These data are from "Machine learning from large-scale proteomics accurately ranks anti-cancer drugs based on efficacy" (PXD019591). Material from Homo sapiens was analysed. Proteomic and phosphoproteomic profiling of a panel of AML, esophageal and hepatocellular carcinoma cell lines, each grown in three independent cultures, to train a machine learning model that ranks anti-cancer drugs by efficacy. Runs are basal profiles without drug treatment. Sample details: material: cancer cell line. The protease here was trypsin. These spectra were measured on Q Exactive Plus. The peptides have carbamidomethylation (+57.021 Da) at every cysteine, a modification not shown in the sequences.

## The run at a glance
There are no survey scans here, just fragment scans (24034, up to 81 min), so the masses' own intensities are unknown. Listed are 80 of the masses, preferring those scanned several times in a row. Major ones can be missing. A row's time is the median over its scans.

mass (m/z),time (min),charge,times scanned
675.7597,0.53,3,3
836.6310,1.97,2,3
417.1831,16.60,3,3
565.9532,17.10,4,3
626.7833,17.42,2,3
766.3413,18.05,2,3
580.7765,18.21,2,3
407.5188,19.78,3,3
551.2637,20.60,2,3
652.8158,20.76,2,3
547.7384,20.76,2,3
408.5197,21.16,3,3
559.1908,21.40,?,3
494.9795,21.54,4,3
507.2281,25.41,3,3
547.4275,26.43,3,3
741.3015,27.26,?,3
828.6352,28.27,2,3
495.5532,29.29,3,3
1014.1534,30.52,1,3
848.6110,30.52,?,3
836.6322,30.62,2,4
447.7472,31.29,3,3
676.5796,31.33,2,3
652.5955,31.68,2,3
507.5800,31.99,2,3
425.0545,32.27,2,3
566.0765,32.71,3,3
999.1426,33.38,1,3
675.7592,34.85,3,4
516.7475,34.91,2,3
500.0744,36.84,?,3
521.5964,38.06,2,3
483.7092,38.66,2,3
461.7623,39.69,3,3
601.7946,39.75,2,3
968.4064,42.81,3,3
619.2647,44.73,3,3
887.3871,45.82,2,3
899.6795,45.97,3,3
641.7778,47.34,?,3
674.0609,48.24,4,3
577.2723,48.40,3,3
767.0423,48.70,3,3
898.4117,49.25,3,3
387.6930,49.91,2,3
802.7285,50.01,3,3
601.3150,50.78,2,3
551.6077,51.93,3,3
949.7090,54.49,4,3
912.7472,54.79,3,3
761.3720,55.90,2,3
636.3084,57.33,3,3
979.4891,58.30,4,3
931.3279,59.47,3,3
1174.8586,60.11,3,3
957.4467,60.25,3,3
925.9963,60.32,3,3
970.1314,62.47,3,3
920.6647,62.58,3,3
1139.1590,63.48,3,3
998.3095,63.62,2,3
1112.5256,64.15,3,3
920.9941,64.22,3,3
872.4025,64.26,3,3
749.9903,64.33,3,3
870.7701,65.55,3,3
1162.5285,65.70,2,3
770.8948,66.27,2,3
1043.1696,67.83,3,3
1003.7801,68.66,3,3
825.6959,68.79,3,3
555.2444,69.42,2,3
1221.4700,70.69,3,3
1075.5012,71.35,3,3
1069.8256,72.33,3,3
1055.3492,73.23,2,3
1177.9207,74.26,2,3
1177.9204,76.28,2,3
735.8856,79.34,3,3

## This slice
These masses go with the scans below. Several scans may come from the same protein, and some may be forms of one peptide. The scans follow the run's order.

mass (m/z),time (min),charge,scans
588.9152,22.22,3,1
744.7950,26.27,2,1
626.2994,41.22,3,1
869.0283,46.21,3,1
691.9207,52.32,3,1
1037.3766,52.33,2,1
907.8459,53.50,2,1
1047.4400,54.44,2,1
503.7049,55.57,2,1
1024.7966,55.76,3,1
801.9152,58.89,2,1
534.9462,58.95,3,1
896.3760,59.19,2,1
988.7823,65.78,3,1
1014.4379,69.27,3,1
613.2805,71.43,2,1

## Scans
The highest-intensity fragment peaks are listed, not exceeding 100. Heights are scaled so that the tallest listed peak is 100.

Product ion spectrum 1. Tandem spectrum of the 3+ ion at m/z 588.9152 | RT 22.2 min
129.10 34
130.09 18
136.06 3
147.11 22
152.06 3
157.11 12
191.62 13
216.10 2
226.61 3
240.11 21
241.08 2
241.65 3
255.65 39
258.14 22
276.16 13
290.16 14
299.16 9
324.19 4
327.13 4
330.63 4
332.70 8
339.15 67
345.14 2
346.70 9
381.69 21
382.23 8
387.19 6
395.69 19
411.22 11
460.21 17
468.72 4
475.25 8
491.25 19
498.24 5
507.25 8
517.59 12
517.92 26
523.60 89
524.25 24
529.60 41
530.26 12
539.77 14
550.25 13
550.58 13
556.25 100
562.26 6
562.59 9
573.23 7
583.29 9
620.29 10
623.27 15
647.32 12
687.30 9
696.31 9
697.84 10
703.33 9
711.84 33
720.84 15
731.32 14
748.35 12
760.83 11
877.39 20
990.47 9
Assignment: RRS[Phospho]QS[Phospho]IEQESQEK
Reliability: very high
Annotation: 129.10 -> y1-H2O, 130.09 -> y1-NH3, 147.11 -> y1, 157.11 -> b2^2, 191.62 -> b3-H3PO4^2, 216.10 -> internal SQ, 255.65 -> b4-H3PO4^2, 276.16 -> y2, 327.13 -> internal QES-H2O, 339.15 -> b5-H3PO4^2, 345.14 -> internal QES, 382.23 -> b3-H3PO4, 387.19 -> y3-NH3, 395.69 -> b6-H3PO4^2, 460.21 -> b7-H3PO4^2, 491.25 -> y4, 556.25 -> prec-H3PO4^3, 573.23 -> b8^2, 620.29 -> y5, 696.31 -> b11-H3PO4^2, 731.32 -> y6-NH3, 748.35 -> y6, 760.83 -> b12-H3PO4^2, 877.39 -> y7, 990.47 -> y8

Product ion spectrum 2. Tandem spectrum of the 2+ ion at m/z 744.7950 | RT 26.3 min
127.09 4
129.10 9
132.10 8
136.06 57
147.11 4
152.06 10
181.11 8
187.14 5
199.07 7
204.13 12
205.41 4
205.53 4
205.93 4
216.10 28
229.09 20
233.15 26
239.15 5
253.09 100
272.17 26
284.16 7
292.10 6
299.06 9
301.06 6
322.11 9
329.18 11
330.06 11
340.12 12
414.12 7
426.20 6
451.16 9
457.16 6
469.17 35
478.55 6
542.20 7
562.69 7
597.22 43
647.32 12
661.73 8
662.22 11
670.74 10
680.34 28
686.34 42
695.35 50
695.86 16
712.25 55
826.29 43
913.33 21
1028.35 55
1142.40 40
Assignment: HDSEQDNSDNNTI
Reliability: very high
Annotation: 132.10 -> y1, 216.10 -> internal NT, 229.09 -> internal NN, 233.15 -> y2, 253.09 -> b2, 322.11 -> b3-H2O, 329.18 -> y3-H2O, 340.12 -> b3, 451.16 -> b4-H2O, 457.16 -> b8^2, 469.17 -> b4, 562.69 -> b10-H2O^2, 597.22 -> b5, 670.74 -> b12-NH3^2, 712.25 -> b6, 826.29 -> b7, 913.33 -> b8, 1028.35 -> b9, 1142.40 -> b10

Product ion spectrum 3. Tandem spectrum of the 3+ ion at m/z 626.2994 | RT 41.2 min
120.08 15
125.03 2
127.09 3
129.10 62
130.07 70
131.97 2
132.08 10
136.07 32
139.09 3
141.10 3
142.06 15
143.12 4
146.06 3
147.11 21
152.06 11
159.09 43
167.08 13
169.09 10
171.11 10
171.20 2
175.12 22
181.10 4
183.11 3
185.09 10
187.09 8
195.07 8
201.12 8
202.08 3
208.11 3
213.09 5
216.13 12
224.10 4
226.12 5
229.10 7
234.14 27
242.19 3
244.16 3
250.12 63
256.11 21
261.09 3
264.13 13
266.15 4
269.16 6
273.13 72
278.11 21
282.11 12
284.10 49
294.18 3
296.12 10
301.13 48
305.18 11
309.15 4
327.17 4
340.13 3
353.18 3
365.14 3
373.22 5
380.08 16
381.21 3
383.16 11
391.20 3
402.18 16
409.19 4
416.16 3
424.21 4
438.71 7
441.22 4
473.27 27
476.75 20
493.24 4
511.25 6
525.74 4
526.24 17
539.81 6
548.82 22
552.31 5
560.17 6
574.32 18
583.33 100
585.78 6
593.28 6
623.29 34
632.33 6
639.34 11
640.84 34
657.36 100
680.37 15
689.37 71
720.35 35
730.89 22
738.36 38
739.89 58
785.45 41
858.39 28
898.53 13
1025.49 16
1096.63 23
Assignment: NWTPDS[Phospho]PTIKPSPAASK
Reliability: very high
Annotation: 129.10 -> y1-H2O, 147.11 -> y1, 159.09 -> imm(W), 167.08 -> internal PS-H2O, 185.09 -> internal PS, 213.09 -> internal PD, 216.13 -> y2-H2O, 234.14 -> y2, 242.19 -> internal IK, 273.13 -> a2, 284.10 -> b2-NH3, 301.13 -> b2, 305.18 -> y3, 327.17 -> internal SPAA, 353.18 -> internal PSPA, 380.08 -> internal PDS[Phospho], 402.18 -> b3, 473.27 -> y5, 511.25 -> internal PSPAAS, 539.81 -> y11-H2O^2, 548.82 -> y11^2, 583.33 -> y12-H3PO4^2, 639.34 -> y7-H2O, 640.84 -> y13-H3PO4^2, 657.36 -> y7, 689.37 -> y14-H3PO4^2, 738.36 -> y14^2, 739.89 -> y15-H3PO4^2, 785.45 -> y8, 898.53 -> y9, 1096.63 -> y11

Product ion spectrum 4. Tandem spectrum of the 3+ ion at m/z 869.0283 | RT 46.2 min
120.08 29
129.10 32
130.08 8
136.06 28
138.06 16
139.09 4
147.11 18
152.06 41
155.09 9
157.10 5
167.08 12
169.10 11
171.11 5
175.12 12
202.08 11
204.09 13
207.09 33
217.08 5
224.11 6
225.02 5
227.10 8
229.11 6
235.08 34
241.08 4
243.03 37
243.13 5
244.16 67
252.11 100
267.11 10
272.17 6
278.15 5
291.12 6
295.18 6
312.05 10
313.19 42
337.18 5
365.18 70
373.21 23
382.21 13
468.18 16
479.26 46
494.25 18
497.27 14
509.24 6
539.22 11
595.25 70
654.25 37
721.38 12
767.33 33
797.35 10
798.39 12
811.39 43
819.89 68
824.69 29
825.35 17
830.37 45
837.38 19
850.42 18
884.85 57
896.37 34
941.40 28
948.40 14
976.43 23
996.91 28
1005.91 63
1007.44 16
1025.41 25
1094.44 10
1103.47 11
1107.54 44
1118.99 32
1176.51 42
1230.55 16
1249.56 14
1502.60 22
Assignment: HNSEADLEESFNEHELEPSS[Phospho]PK
Reliability: very high
Annotation: 120.08 -> imm(F), 129.10 -> y1-H2O, 130.08 -> y1-NH3, 147.11 -> y1, 157.10 -> y3-H3PO4^2, 202.08 -> internal NS, 217.08 -> internal SE, 224.11 -> a2, 227.10 -> internal EP, 235.08 -> b2-NH3, 243.13 -> internal LE, 244.16 -> y2, 252.11 -> b2, 267.11 -> internal EH, 313.19 -> y3-H3PO4, 468.18 -> b4, 497.27 -> y5-H3PO4, 509.24 -> internal EHEL, 539.22 -> b5, 595.25 -> y5, 654.25 -> b6, 767.33 -> b7, 837.38 -> y7, 884.85 -> b15^2, 896.37 -> b8, 941.40 -> b16^2, 948.40 -> y8-H2O, 976.43 -> y16^2, 996.91 -> b17-H2O^2, 1005.91 -> b17^2, 1025.41 -> b9, 1094.44 -> b10-H2O, 1103.47 -> y9, 1502.60 -> b13

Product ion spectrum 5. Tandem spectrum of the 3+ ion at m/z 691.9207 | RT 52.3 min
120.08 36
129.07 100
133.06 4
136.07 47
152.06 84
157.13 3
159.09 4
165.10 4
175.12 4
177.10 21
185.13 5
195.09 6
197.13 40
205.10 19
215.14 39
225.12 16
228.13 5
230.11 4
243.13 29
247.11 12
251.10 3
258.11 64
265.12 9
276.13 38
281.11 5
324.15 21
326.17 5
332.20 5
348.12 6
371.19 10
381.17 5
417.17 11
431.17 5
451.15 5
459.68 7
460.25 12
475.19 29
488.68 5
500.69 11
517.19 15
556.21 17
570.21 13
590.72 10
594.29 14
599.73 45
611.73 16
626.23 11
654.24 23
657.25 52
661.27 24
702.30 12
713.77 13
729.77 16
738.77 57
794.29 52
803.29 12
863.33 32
Assignment: GAELEYDS[Phospho]EHSDWHGFD
Reliability: high
Annotation: 120.08 -> imm(F), 129.07 -> b2, 159.09 -> imm(W), 177.10 -> internal GF-CO, 195.09 -> internal HG, 205.10 -> internal GF, 215.14 -> internal EL-CO, 225.12 -> internal EL-H2O, 230.11 -> a3, 243.13 -> internal EL, 258.11 -> b3, 281.11 -> y2, 324.15 -> internal WH, 371.19 -> b4, 381.17 -> internal WHG, 475.19 -> y4, 500.69 -> y8^2, 556.21 -> y9-H2O^2, 599.73 -> y10-H3PO4^2, 657.25 -> y11-H3PO4^2, 661.27 -> y5, 738.77 -> y12-H3PO4^2, 803.29 -> y13-H3PO4^2, 863.33 -> y7

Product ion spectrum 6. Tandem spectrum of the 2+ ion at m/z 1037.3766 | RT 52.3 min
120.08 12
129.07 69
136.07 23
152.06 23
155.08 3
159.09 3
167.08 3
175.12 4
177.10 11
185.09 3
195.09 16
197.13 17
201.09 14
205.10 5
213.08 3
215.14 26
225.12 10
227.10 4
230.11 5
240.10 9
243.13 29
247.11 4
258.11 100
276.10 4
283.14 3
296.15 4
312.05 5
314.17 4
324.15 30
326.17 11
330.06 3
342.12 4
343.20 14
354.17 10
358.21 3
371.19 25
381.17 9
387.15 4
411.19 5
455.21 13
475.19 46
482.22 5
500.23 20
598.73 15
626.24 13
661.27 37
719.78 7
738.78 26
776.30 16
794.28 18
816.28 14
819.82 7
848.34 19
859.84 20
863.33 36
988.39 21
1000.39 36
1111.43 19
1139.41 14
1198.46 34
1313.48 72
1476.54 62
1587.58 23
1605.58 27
The same neutral mass as scan 5, in a different charge state and at about the same time. Recurring here: that scan's b2, b3, b4, y4, y5 and y7.
Assignment: GAELEYDS[Phospho]EHSDWHGFD
Reliability: very high
Annotation: 120.08 -> imm(F), 129.07 -> b2, 159.09 -> imm(W), 177.10 -> internal GF-CO, 195.09 -> internal HG, 201.09 -> internal AE, 205.10 -> internal GF, 215.14 -> internal EL-CO, 225.12 -> internal EL-H2O, 230.11 -> a3, 240.10 -> b3-H2O, 243.13 -> internal EL, 258.11 -> b3, 296.15 -> internal WH-CO, 314.17 -> internal AEL, 324.15 -> internal WH, 343.20 -> a4, 371.19 -> b4, 381.17 -> internal WHG, 475.19 -> y4, 482.22 -> b5-H2O, 500.23 -> b5, 661.27 -> y5, 738.78 -> y12-H3PO4^2, 776.30 -> y6, 819.82 -> b14-H3PO4^2, 848.34 -> b15-H3PO4^2, 859.84 -> y14-H3PO4^2, 863.33 -> y7, 988.39 -> prec-H3PO4^2, 1000.39 -> y8, 1111.43 -> y9-H2O, 1198.46 -> y10-H3PO4, 1313.48 -> y11-H3PO4, 1476.54 -> y12-H3PO4, 1605.58 -> y13-H3PO4

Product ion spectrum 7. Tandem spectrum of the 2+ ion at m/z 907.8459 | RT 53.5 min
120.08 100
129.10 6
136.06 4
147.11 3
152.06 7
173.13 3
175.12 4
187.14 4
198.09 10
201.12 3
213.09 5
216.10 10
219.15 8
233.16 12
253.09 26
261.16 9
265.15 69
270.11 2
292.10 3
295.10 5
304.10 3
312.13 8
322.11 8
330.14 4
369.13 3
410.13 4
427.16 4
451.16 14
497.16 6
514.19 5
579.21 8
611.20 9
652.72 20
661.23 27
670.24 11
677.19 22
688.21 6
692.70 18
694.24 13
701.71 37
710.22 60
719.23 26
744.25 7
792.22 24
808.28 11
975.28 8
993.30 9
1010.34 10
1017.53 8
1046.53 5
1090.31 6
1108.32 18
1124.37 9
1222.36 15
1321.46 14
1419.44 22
Assignment: HDS[Phospho]EQDNSDNNTIFV
Reliability: very high
Annotation: 120.08 -> imm(F), 198.09 -> internal NT-H2O, 216.10 -> internal NT, 233.16 -> internal IF-CO, 253.09 -> b2, 261.16 -> internal IF, 265.15 -> y2, 312.13 -> internal NNT-H2O, 322.11 -> b3-H3PO4, 330.14 -> internal NNT, 451.16 -> b4-H3PO4, 579.21 -> b5-H3PO4, 670.24 -> b12-H3PO4^2, 677.19 -> b5, 694.24 -> b6-H3PO4, 710.22 -> b12-H2O^2, 719.23 -> b12^2, 792.22 -> b6, 808.28 -> b7-H3PO4, 975.28 -> b8-H2O, 993.30 -> b8, 1010.34 -> b9-H3PO4, 1090.31 -> b9-H2O, 1108.32 -> b9, 1222.36 -> b10, 1419.44 -> b12-H2O

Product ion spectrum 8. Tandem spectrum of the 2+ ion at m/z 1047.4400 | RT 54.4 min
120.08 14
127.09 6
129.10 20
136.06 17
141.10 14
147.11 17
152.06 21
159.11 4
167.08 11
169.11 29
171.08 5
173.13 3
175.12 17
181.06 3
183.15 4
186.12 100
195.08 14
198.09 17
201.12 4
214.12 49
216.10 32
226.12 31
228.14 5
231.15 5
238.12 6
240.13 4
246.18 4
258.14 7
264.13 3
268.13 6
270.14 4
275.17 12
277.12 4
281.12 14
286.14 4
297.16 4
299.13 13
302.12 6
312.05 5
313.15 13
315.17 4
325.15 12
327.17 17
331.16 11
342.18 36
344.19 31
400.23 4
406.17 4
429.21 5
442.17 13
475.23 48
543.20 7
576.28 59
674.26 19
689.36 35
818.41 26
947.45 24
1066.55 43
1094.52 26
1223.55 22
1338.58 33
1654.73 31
Assignment: NVQSTQDEFEELTMS[Phospho]QK
Reliability: very high
Annotation: 120.08 -> imm(F), 129.10 -> y1-H2O, 147.11 -> y1, 186.12 -> a2, 198.09 -> internal QS-H2O, 214.12 -> b2, 216.10 -> internal QS, 228.14 -> internal VQ, 258.14 -> y2-NH3, 275.17 -> y2, 277.12 -> internal EF, 297.16 -> internal VQS-H2O, 315.17 -> internal VQS, 325.15 -> b3-NH3, 342.18 -> b3, 344.19 -> y3-H3PO4, 429.21 -> b4, 442.17 -> y3, 475.23 -> y4-H3PO4, 576.28 -> y5-H3PO4, 674.26 -> y5, 689.36 -> y6-H3PO4, 818.41 -> y7-H3PO4, 947.45 -> y8-H3PO4, 1094.52 -> y9-H3PO4, 1223.55 -> y10-H3PO4, 1338.58 -> y11-H3PO4, 1654.73 -> y14-H3PO4

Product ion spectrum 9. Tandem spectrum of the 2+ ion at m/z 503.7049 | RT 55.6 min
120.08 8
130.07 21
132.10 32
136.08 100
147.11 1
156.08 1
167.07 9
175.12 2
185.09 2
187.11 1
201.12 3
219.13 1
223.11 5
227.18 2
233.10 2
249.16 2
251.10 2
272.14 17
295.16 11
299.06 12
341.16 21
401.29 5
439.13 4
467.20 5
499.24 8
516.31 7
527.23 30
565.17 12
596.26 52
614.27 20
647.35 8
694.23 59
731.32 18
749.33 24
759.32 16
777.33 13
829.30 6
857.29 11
Assignment: RDS[Phospho]WSYI
Reliability: very high
Annotation: 132.10 -> y1, 136.08 -> imm(Y), 223.11 -> internal SY-CO, 251.10 -> internal SY, 272.14 -> b2, 295.16 -> y2, 341.16 -> b3-H3PO4, 439.13 -> b3, 527.23 -> b4-H3PO4, 614.27 -> b5-H3PO4, 694.23 -> b5-H2O, 777.33 -> b6-H3PO4, 857.29 -> b6-H2O

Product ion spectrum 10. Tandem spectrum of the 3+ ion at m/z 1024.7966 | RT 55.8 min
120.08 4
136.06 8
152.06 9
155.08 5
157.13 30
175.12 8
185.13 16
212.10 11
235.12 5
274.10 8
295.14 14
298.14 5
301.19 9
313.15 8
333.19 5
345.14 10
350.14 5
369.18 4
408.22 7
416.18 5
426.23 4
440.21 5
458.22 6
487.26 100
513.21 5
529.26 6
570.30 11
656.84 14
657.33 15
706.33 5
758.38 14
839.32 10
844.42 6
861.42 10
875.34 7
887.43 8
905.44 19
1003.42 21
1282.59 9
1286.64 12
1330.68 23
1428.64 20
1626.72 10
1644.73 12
Assignment: AISDAAQLPHDYCTTPGGTLFSTT[Phospho]PGGTR
Reliability: moderate
Other possibilities: AISDAAQLPHDYCTTPGGTLFS[Phospho]TTPGGTR (very low)
Annotation (first sequence): 120.08 -> imm(F), 155.08 -> internal PG, 157.13 -> a2, 175.12 -> y1, 185.13 -> b2, 212.10 -> internal PGG, 235.12 -> internal PH, 274.10 -> internal SDA, 313.15 -> internal TPGG, 333.19 -> y3, 345.14 -> internal SDAA, 350.14 -> internal PHD, 369.18 -> b4-H2O, 426.23 -> internal PGGTL, 440.21 -> b5-H2O, 458.22 -> b5, 487.26 -> y5, 513.21 -> internal PHDY, 529.26 -> b6, 570.30 -> y6-H3PO4, 657.33 -> b7, 758.38 -> y8-H3PO4, 905.44 -> y9-H3PO4, 1003.42 -> y9, 1282.59 -> b12, 1330.68 -> y14-H3PO4, 1428.64 -> y14, 1626.72 -> b15-H2O, 1644.73 -> b15

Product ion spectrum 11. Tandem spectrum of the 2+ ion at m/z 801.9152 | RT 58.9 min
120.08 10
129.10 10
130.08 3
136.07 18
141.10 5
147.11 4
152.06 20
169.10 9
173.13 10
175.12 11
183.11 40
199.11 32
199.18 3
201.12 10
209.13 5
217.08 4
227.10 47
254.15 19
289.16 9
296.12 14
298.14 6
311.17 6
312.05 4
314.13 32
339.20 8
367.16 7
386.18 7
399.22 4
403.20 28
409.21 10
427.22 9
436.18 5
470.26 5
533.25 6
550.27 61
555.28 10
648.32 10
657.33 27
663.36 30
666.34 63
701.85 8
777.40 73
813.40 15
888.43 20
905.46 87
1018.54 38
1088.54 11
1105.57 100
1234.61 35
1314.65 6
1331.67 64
Assignment: LSAPESLQNLFNNR
Reliability: very high
Annotation: 120.08 -> imm(F), 141.10 -> internal AP-CO, 169.10 -> internal AP, 173.13 -> a2, 175.12 -> y1, 183.11 -> b2-H2O, 199.11 -> internal PE-CO, 201.12 -> b2, 217.08 -> internal ES, 227.10 -> internal PE, 254.15 -> b3-H2O, 289.16 -> y2, 296.12 -> internal PES-H2O, 298.14 -> internal APE, 314.13 -> internal PES, 386.18 -> y3-NH3, 403.20 -> y3, 427.22 -> internal PESL, 533.25 -> y4-NH3, 550.27 -> y4, 555.28 -> internal PESLQ, 657.33 -> y11-H2O^2, 663.36 -> y5, 666.34 -> y11^2, 701.85 -> y12^2, 777.40 -> y6, 888.43 -> y7-NH3, 905.46 -> y7, 1018.54 -> y8, 1088.54 -> y9-NH3, 1105.57 -> y9, 1234.61 -> y10, 1331.67 -> y11

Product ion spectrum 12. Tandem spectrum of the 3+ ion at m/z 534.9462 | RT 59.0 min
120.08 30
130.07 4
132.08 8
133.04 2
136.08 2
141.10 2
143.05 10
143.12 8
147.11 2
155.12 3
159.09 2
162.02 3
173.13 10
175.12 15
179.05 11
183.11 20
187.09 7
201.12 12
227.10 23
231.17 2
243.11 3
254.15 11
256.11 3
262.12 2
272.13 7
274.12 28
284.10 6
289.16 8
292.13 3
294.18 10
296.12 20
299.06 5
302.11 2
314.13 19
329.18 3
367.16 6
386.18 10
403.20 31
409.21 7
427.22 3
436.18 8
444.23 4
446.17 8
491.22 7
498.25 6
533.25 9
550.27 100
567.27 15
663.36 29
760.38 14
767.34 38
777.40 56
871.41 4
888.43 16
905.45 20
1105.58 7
The same neutral mass as scan 11, in a different charge state and at about the same time. Recurring here: that scan's y1, y2, y3, y4, y5, y6, y7 and y9.
Assignment: LSAPESLQNLFNNR
Reliability: very high
Annotation: 120.08 -> imm(F), 173.13 -> a2, 175.12 -> y1, 183.11 -> b2-H2O, 201.12 -> b2, 227.10 -> internal PE, 243.11 -> internal QN, 254.15 -> b3-H2O, 262.12 -> internal FN, 272.13 -> y2-NH3, 289.16 -> y2, 296.12 -> internal PES-H2O, 314.13 -> internal PES, 329.18 -> internal SLQ, 386.18 -> y3-NH3, 403.20 -> y3, 427.22 -> internal PESL, 498.25 -> b5, 533.25 -> y4-NH3, 550.27 -> y4, 567.27 -> b6-H2O, 663.36 -> y5, 760.38 -> y6-NH3, 777.40 -> y6, 888.43 -> y7-NH3, 905.45 -> y7, 1105.58 -> y9

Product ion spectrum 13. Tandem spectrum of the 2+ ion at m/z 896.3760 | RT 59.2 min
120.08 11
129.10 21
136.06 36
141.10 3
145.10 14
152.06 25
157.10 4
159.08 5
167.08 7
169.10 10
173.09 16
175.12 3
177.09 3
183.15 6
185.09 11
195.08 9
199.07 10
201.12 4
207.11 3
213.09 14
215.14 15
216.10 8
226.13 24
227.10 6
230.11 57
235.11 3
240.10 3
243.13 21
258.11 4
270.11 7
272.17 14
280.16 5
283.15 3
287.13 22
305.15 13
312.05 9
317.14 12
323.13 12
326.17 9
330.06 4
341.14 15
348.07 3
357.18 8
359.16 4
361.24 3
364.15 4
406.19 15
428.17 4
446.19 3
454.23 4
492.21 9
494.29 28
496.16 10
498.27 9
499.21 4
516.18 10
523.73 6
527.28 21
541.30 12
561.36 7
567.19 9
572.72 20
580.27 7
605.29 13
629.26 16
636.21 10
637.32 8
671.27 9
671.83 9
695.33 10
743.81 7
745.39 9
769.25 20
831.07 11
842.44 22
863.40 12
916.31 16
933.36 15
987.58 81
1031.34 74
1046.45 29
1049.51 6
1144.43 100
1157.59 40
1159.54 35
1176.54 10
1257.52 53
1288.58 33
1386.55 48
Assignment: RGS[Phospho]DASDFDLLETQSA
Reliability: very high
Annotation: 120.08 -> imm(F), 177.09 -> y2, 215.14 -> internal LE-CO, 216.10 -> internal QS, 230.11 -> internal TQ, 243.13 -> internal LE, 283.15 -> b3-H3PO4, 287.13 -> y3-H2O, 305.15 -> y3, 317.14 -> internal TQS, 341.14 -> internal ETQ-H2O, 359.16 -> internal ETQ, 406.19 -> y4, 446.19 -> internal ETQS, 496.16 -> b4, 516.18 -> b9^2, 523.73 -> b10-H3PO4^2, 567.19 -> b5, 572.72 -> b10^2, 580.27 -> b11-H3PO4^2, 629.26 -> b11^2, 636.21 -> b6-H2O, 671.27 -> b7-H3PO4, 769.25 -> b7, 916.31 -> b8, 1031.34 -> b9, 1046.45 -> b10-H3PO4, 1144.43 -> b10, 1159.54 -> b11-H3PO4, 1257.52 -> b11, 1288.58 -> b12-H3PO4, 1386.55 -> b12

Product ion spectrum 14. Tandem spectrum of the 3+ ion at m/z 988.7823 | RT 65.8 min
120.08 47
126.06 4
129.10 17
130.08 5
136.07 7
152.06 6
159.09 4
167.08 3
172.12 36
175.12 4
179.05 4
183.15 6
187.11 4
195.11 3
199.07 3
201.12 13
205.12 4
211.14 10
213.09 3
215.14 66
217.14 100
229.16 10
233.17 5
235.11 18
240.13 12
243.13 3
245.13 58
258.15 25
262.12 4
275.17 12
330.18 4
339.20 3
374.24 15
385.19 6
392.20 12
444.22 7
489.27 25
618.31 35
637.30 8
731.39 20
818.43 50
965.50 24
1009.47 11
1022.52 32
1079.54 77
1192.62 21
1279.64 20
Assignment: MLFSSALVSSHS[Phospho]DNESLGGFSIEDVQK
Reliability: very low
Other possibilities: MLFSSALVS[Phospho]SHSDNESLGGFSIEDVQK (very low); MLFSSALVSS[Phospho]HSDNESLGGFSIEDVQK (very low)
Annotation (first sequence): 120.08 -> imm(F), 129.10 -> y1-H2O, 130.08 -> y1-NH3, 187.11 -> internal VS, 201.12 -> internal SL, 215.14 -> internal IE-CO, 217.14 -> a2, 235.11 -> internal FS, 243.13 -> internal IE, 245.13 -> b2, 258.15 -> y2-NH3, 262.12 -> internal GGF, 275.17 -> y2, 374.24 -> y3, 392.20 -> b3, 489.27 -> y4, 618.31 -> y5, 637.30 -> b6, 731.39 -> y6, 818.43 -> y7, 965.50 -> y8, 1009.47 -> y19-H3PO4^2, 1022.52 -> y9, 1079.54 -> y10, 1192.62 -> y11, 1279.64 -> y12

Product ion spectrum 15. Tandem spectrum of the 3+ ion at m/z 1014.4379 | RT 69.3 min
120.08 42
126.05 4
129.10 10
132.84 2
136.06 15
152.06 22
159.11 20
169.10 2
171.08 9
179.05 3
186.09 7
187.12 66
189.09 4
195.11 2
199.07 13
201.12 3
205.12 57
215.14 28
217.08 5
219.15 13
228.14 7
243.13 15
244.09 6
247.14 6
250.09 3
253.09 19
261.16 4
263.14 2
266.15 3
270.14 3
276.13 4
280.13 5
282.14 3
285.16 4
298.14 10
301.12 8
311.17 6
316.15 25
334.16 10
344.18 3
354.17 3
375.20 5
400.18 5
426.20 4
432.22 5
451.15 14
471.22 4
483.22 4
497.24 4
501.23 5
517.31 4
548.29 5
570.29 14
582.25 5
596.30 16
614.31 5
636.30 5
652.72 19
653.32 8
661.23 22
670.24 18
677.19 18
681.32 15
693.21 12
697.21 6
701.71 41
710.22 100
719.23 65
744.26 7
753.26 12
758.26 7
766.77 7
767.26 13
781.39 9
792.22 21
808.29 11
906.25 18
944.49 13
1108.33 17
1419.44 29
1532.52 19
Relative to scan 7, the neutral mass is about 1226.61 Da heavier. Shared peaks include that scan's b2, b5, b6, b9 and b12^2.
Assignment: HDS[Phospho]EQDNSDNNTIFVQGLGENVTIESV
Reliability: high
Annotation: 120.08 -> imm(F), 186.09 -> internal QG, 189.09 -> internal ES-CO, 199.07 -> internal ES-H2O, 201.12 -> internal VT, 205.12 -> y2, 215.14 -> internal TI, 217.08 -> internal ES, 219.15 -> internal FV-CO, 228.14 -> internal VQ, 243.13 -> internal IE, 244.09 -> internal QD, 247.14 -> internal FV, 253.09 -> b2, 261.16 -> internal IF, 285.16 -> internal VQG, 316.15 -> y3-H2O, 334.16 -> y3, 344.18 -> internal TIE, 375.20 -> internal FVQ, 400.18 -> internal GENV, 432.22 -> internal FVQG, 451.15 -> b4-H3PO4, 548.29 -> y5, 670.24 -> b12-H3PO4^2, 677.19 -> b5, 710.22 -> b12-H2O^2, 719.23 -> b12^2, 766.77 -> b13-H2O^2, 767.26 -> b13-NH3^2, 792.22 -> b6, 808.29 -> b7-H3PO4, 906.25 -> b7, 1108.33 -> b9, 1419.44 -> b12-H2O, 1532.52 -> b13-H2O

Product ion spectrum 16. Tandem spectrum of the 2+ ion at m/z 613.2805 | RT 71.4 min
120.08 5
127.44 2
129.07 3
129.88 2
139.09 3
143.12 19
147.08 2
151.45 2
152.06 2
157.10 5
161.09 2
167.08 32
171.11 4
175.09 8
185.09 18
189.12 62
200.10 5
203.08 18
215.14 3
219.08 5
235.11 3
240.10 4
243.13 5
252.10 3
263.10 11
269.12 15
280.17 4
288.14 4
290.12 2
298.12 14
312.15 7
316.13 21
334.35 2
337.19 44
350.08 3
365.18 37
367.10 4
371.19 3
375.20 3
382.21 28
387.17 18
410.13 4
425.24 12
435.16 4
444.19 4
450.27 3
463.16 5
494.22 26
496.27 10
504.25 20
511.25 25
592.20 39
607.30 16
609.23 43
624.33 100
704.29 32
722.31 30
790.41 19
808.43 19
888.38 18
Assignment: QAS[Phospho]IELPSMAV
Reliability: very high
Annotation: 157.10 -> internal PS-CO, 167.08 -> internal PS-H2O, 171.11 -> y2-H2O, 175.09 -> internal MA-CO, 185.09 -> internal PS, 189.12 -> y2, 200.10 -> b2, 203.08 -> internal MA, 215.14 -> internal IE-CO, 219.08 -> internal SM, 243.13 -> internal IE, 269.12 -> b3-H3PO4, 290.12 -> internal SMA, 298.12 -> internal PSM-H2O, 316.13 -> internal PSM, 350.08 -> b3-NH3, 367.10 -> b3, 382.21 -> b4-H3PO4, 387.17 -> internal PSMA, 410.13 -> internal S[Phospho]IE, 463.16 -> b4-NH3, 504.25 -> y5, 511.25 -> b5-H3PO4, 592.20 -> b5-NH3, 609.23 -> b5, 624.33 -> b6-H3PO4, 704.29 -> b6-H2O, 722.31 -> b6, 808.43 -> b8-H3PO4, 888.38 -> b8-H2O

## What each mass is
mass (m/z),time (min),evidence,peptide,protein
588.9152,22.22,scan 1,RRS[Phospho]QS[Phospho]IEQESQEK,PRPF38B
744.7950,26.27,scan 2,HDSEQDNSDNNTI,FUS
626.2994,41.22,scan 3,NWTPDS[Phospho]PTIKPSPAASK,PRDX3
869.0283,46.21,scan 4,HNSEADLEESFNEHELEPSS[Phospho]PK,PHF6
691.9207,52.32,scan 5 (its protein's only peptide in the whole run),GAELEYDS[Phospho]EHSDWHGFD,ADISSP (rests on one peptide)
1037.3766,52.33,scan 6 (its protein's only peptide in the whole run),GAELEYDS[Phospho]EHSDWHGFD,ADISSP (rests on one peptide)
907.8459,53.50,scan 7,HDS[Phospho]EQDNSDNNTIFV,FUS
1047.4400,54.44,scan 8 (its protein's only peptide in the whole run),NVQSTQDEFEELTMS[Phospho]QK,DCK (rests on one peptide)
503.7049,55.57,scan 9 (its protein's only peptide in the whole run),RDS[Phospho]WSYI,ITGA4 (rests on one peptide)
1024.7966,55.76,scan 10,AISDAAQLPHDYCTTPGGTLFSTT[Phospho]PGGTR (site uncertain),EIF4EBP2
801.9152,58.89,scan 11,LSAPESLQNLFNNR,VIRMA
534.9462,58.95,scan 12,LSAPESLQNLFNNR,VIRMA
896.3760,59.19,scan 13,RGS[Phospho]DASDFDLLETQSA,MACF1
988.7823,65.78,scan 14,MLFSSALVSSHS[Phospho]DNESLGGFSIEDVQK (site uncertain),PHF6
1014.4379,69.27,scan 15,HDS[Phospho]EQDNSDNNTIFVQGLGENVTIESV,FUS
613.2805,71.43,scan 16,QAS[Phospho]IELPSMAV,LSP1

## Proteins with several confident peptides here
- Scans 2, 7 and 15: 3 peptides of RNA-binding protein FUS (FUS, P35637). These scans cover residues 275-301 of its 526 residues.
- Scans 4 and 14: 2 peptides of PHD finger protein 6 (PHF6, Q8IWS0). These scans cover residues 46-72 and 136-157 of its 365 residues.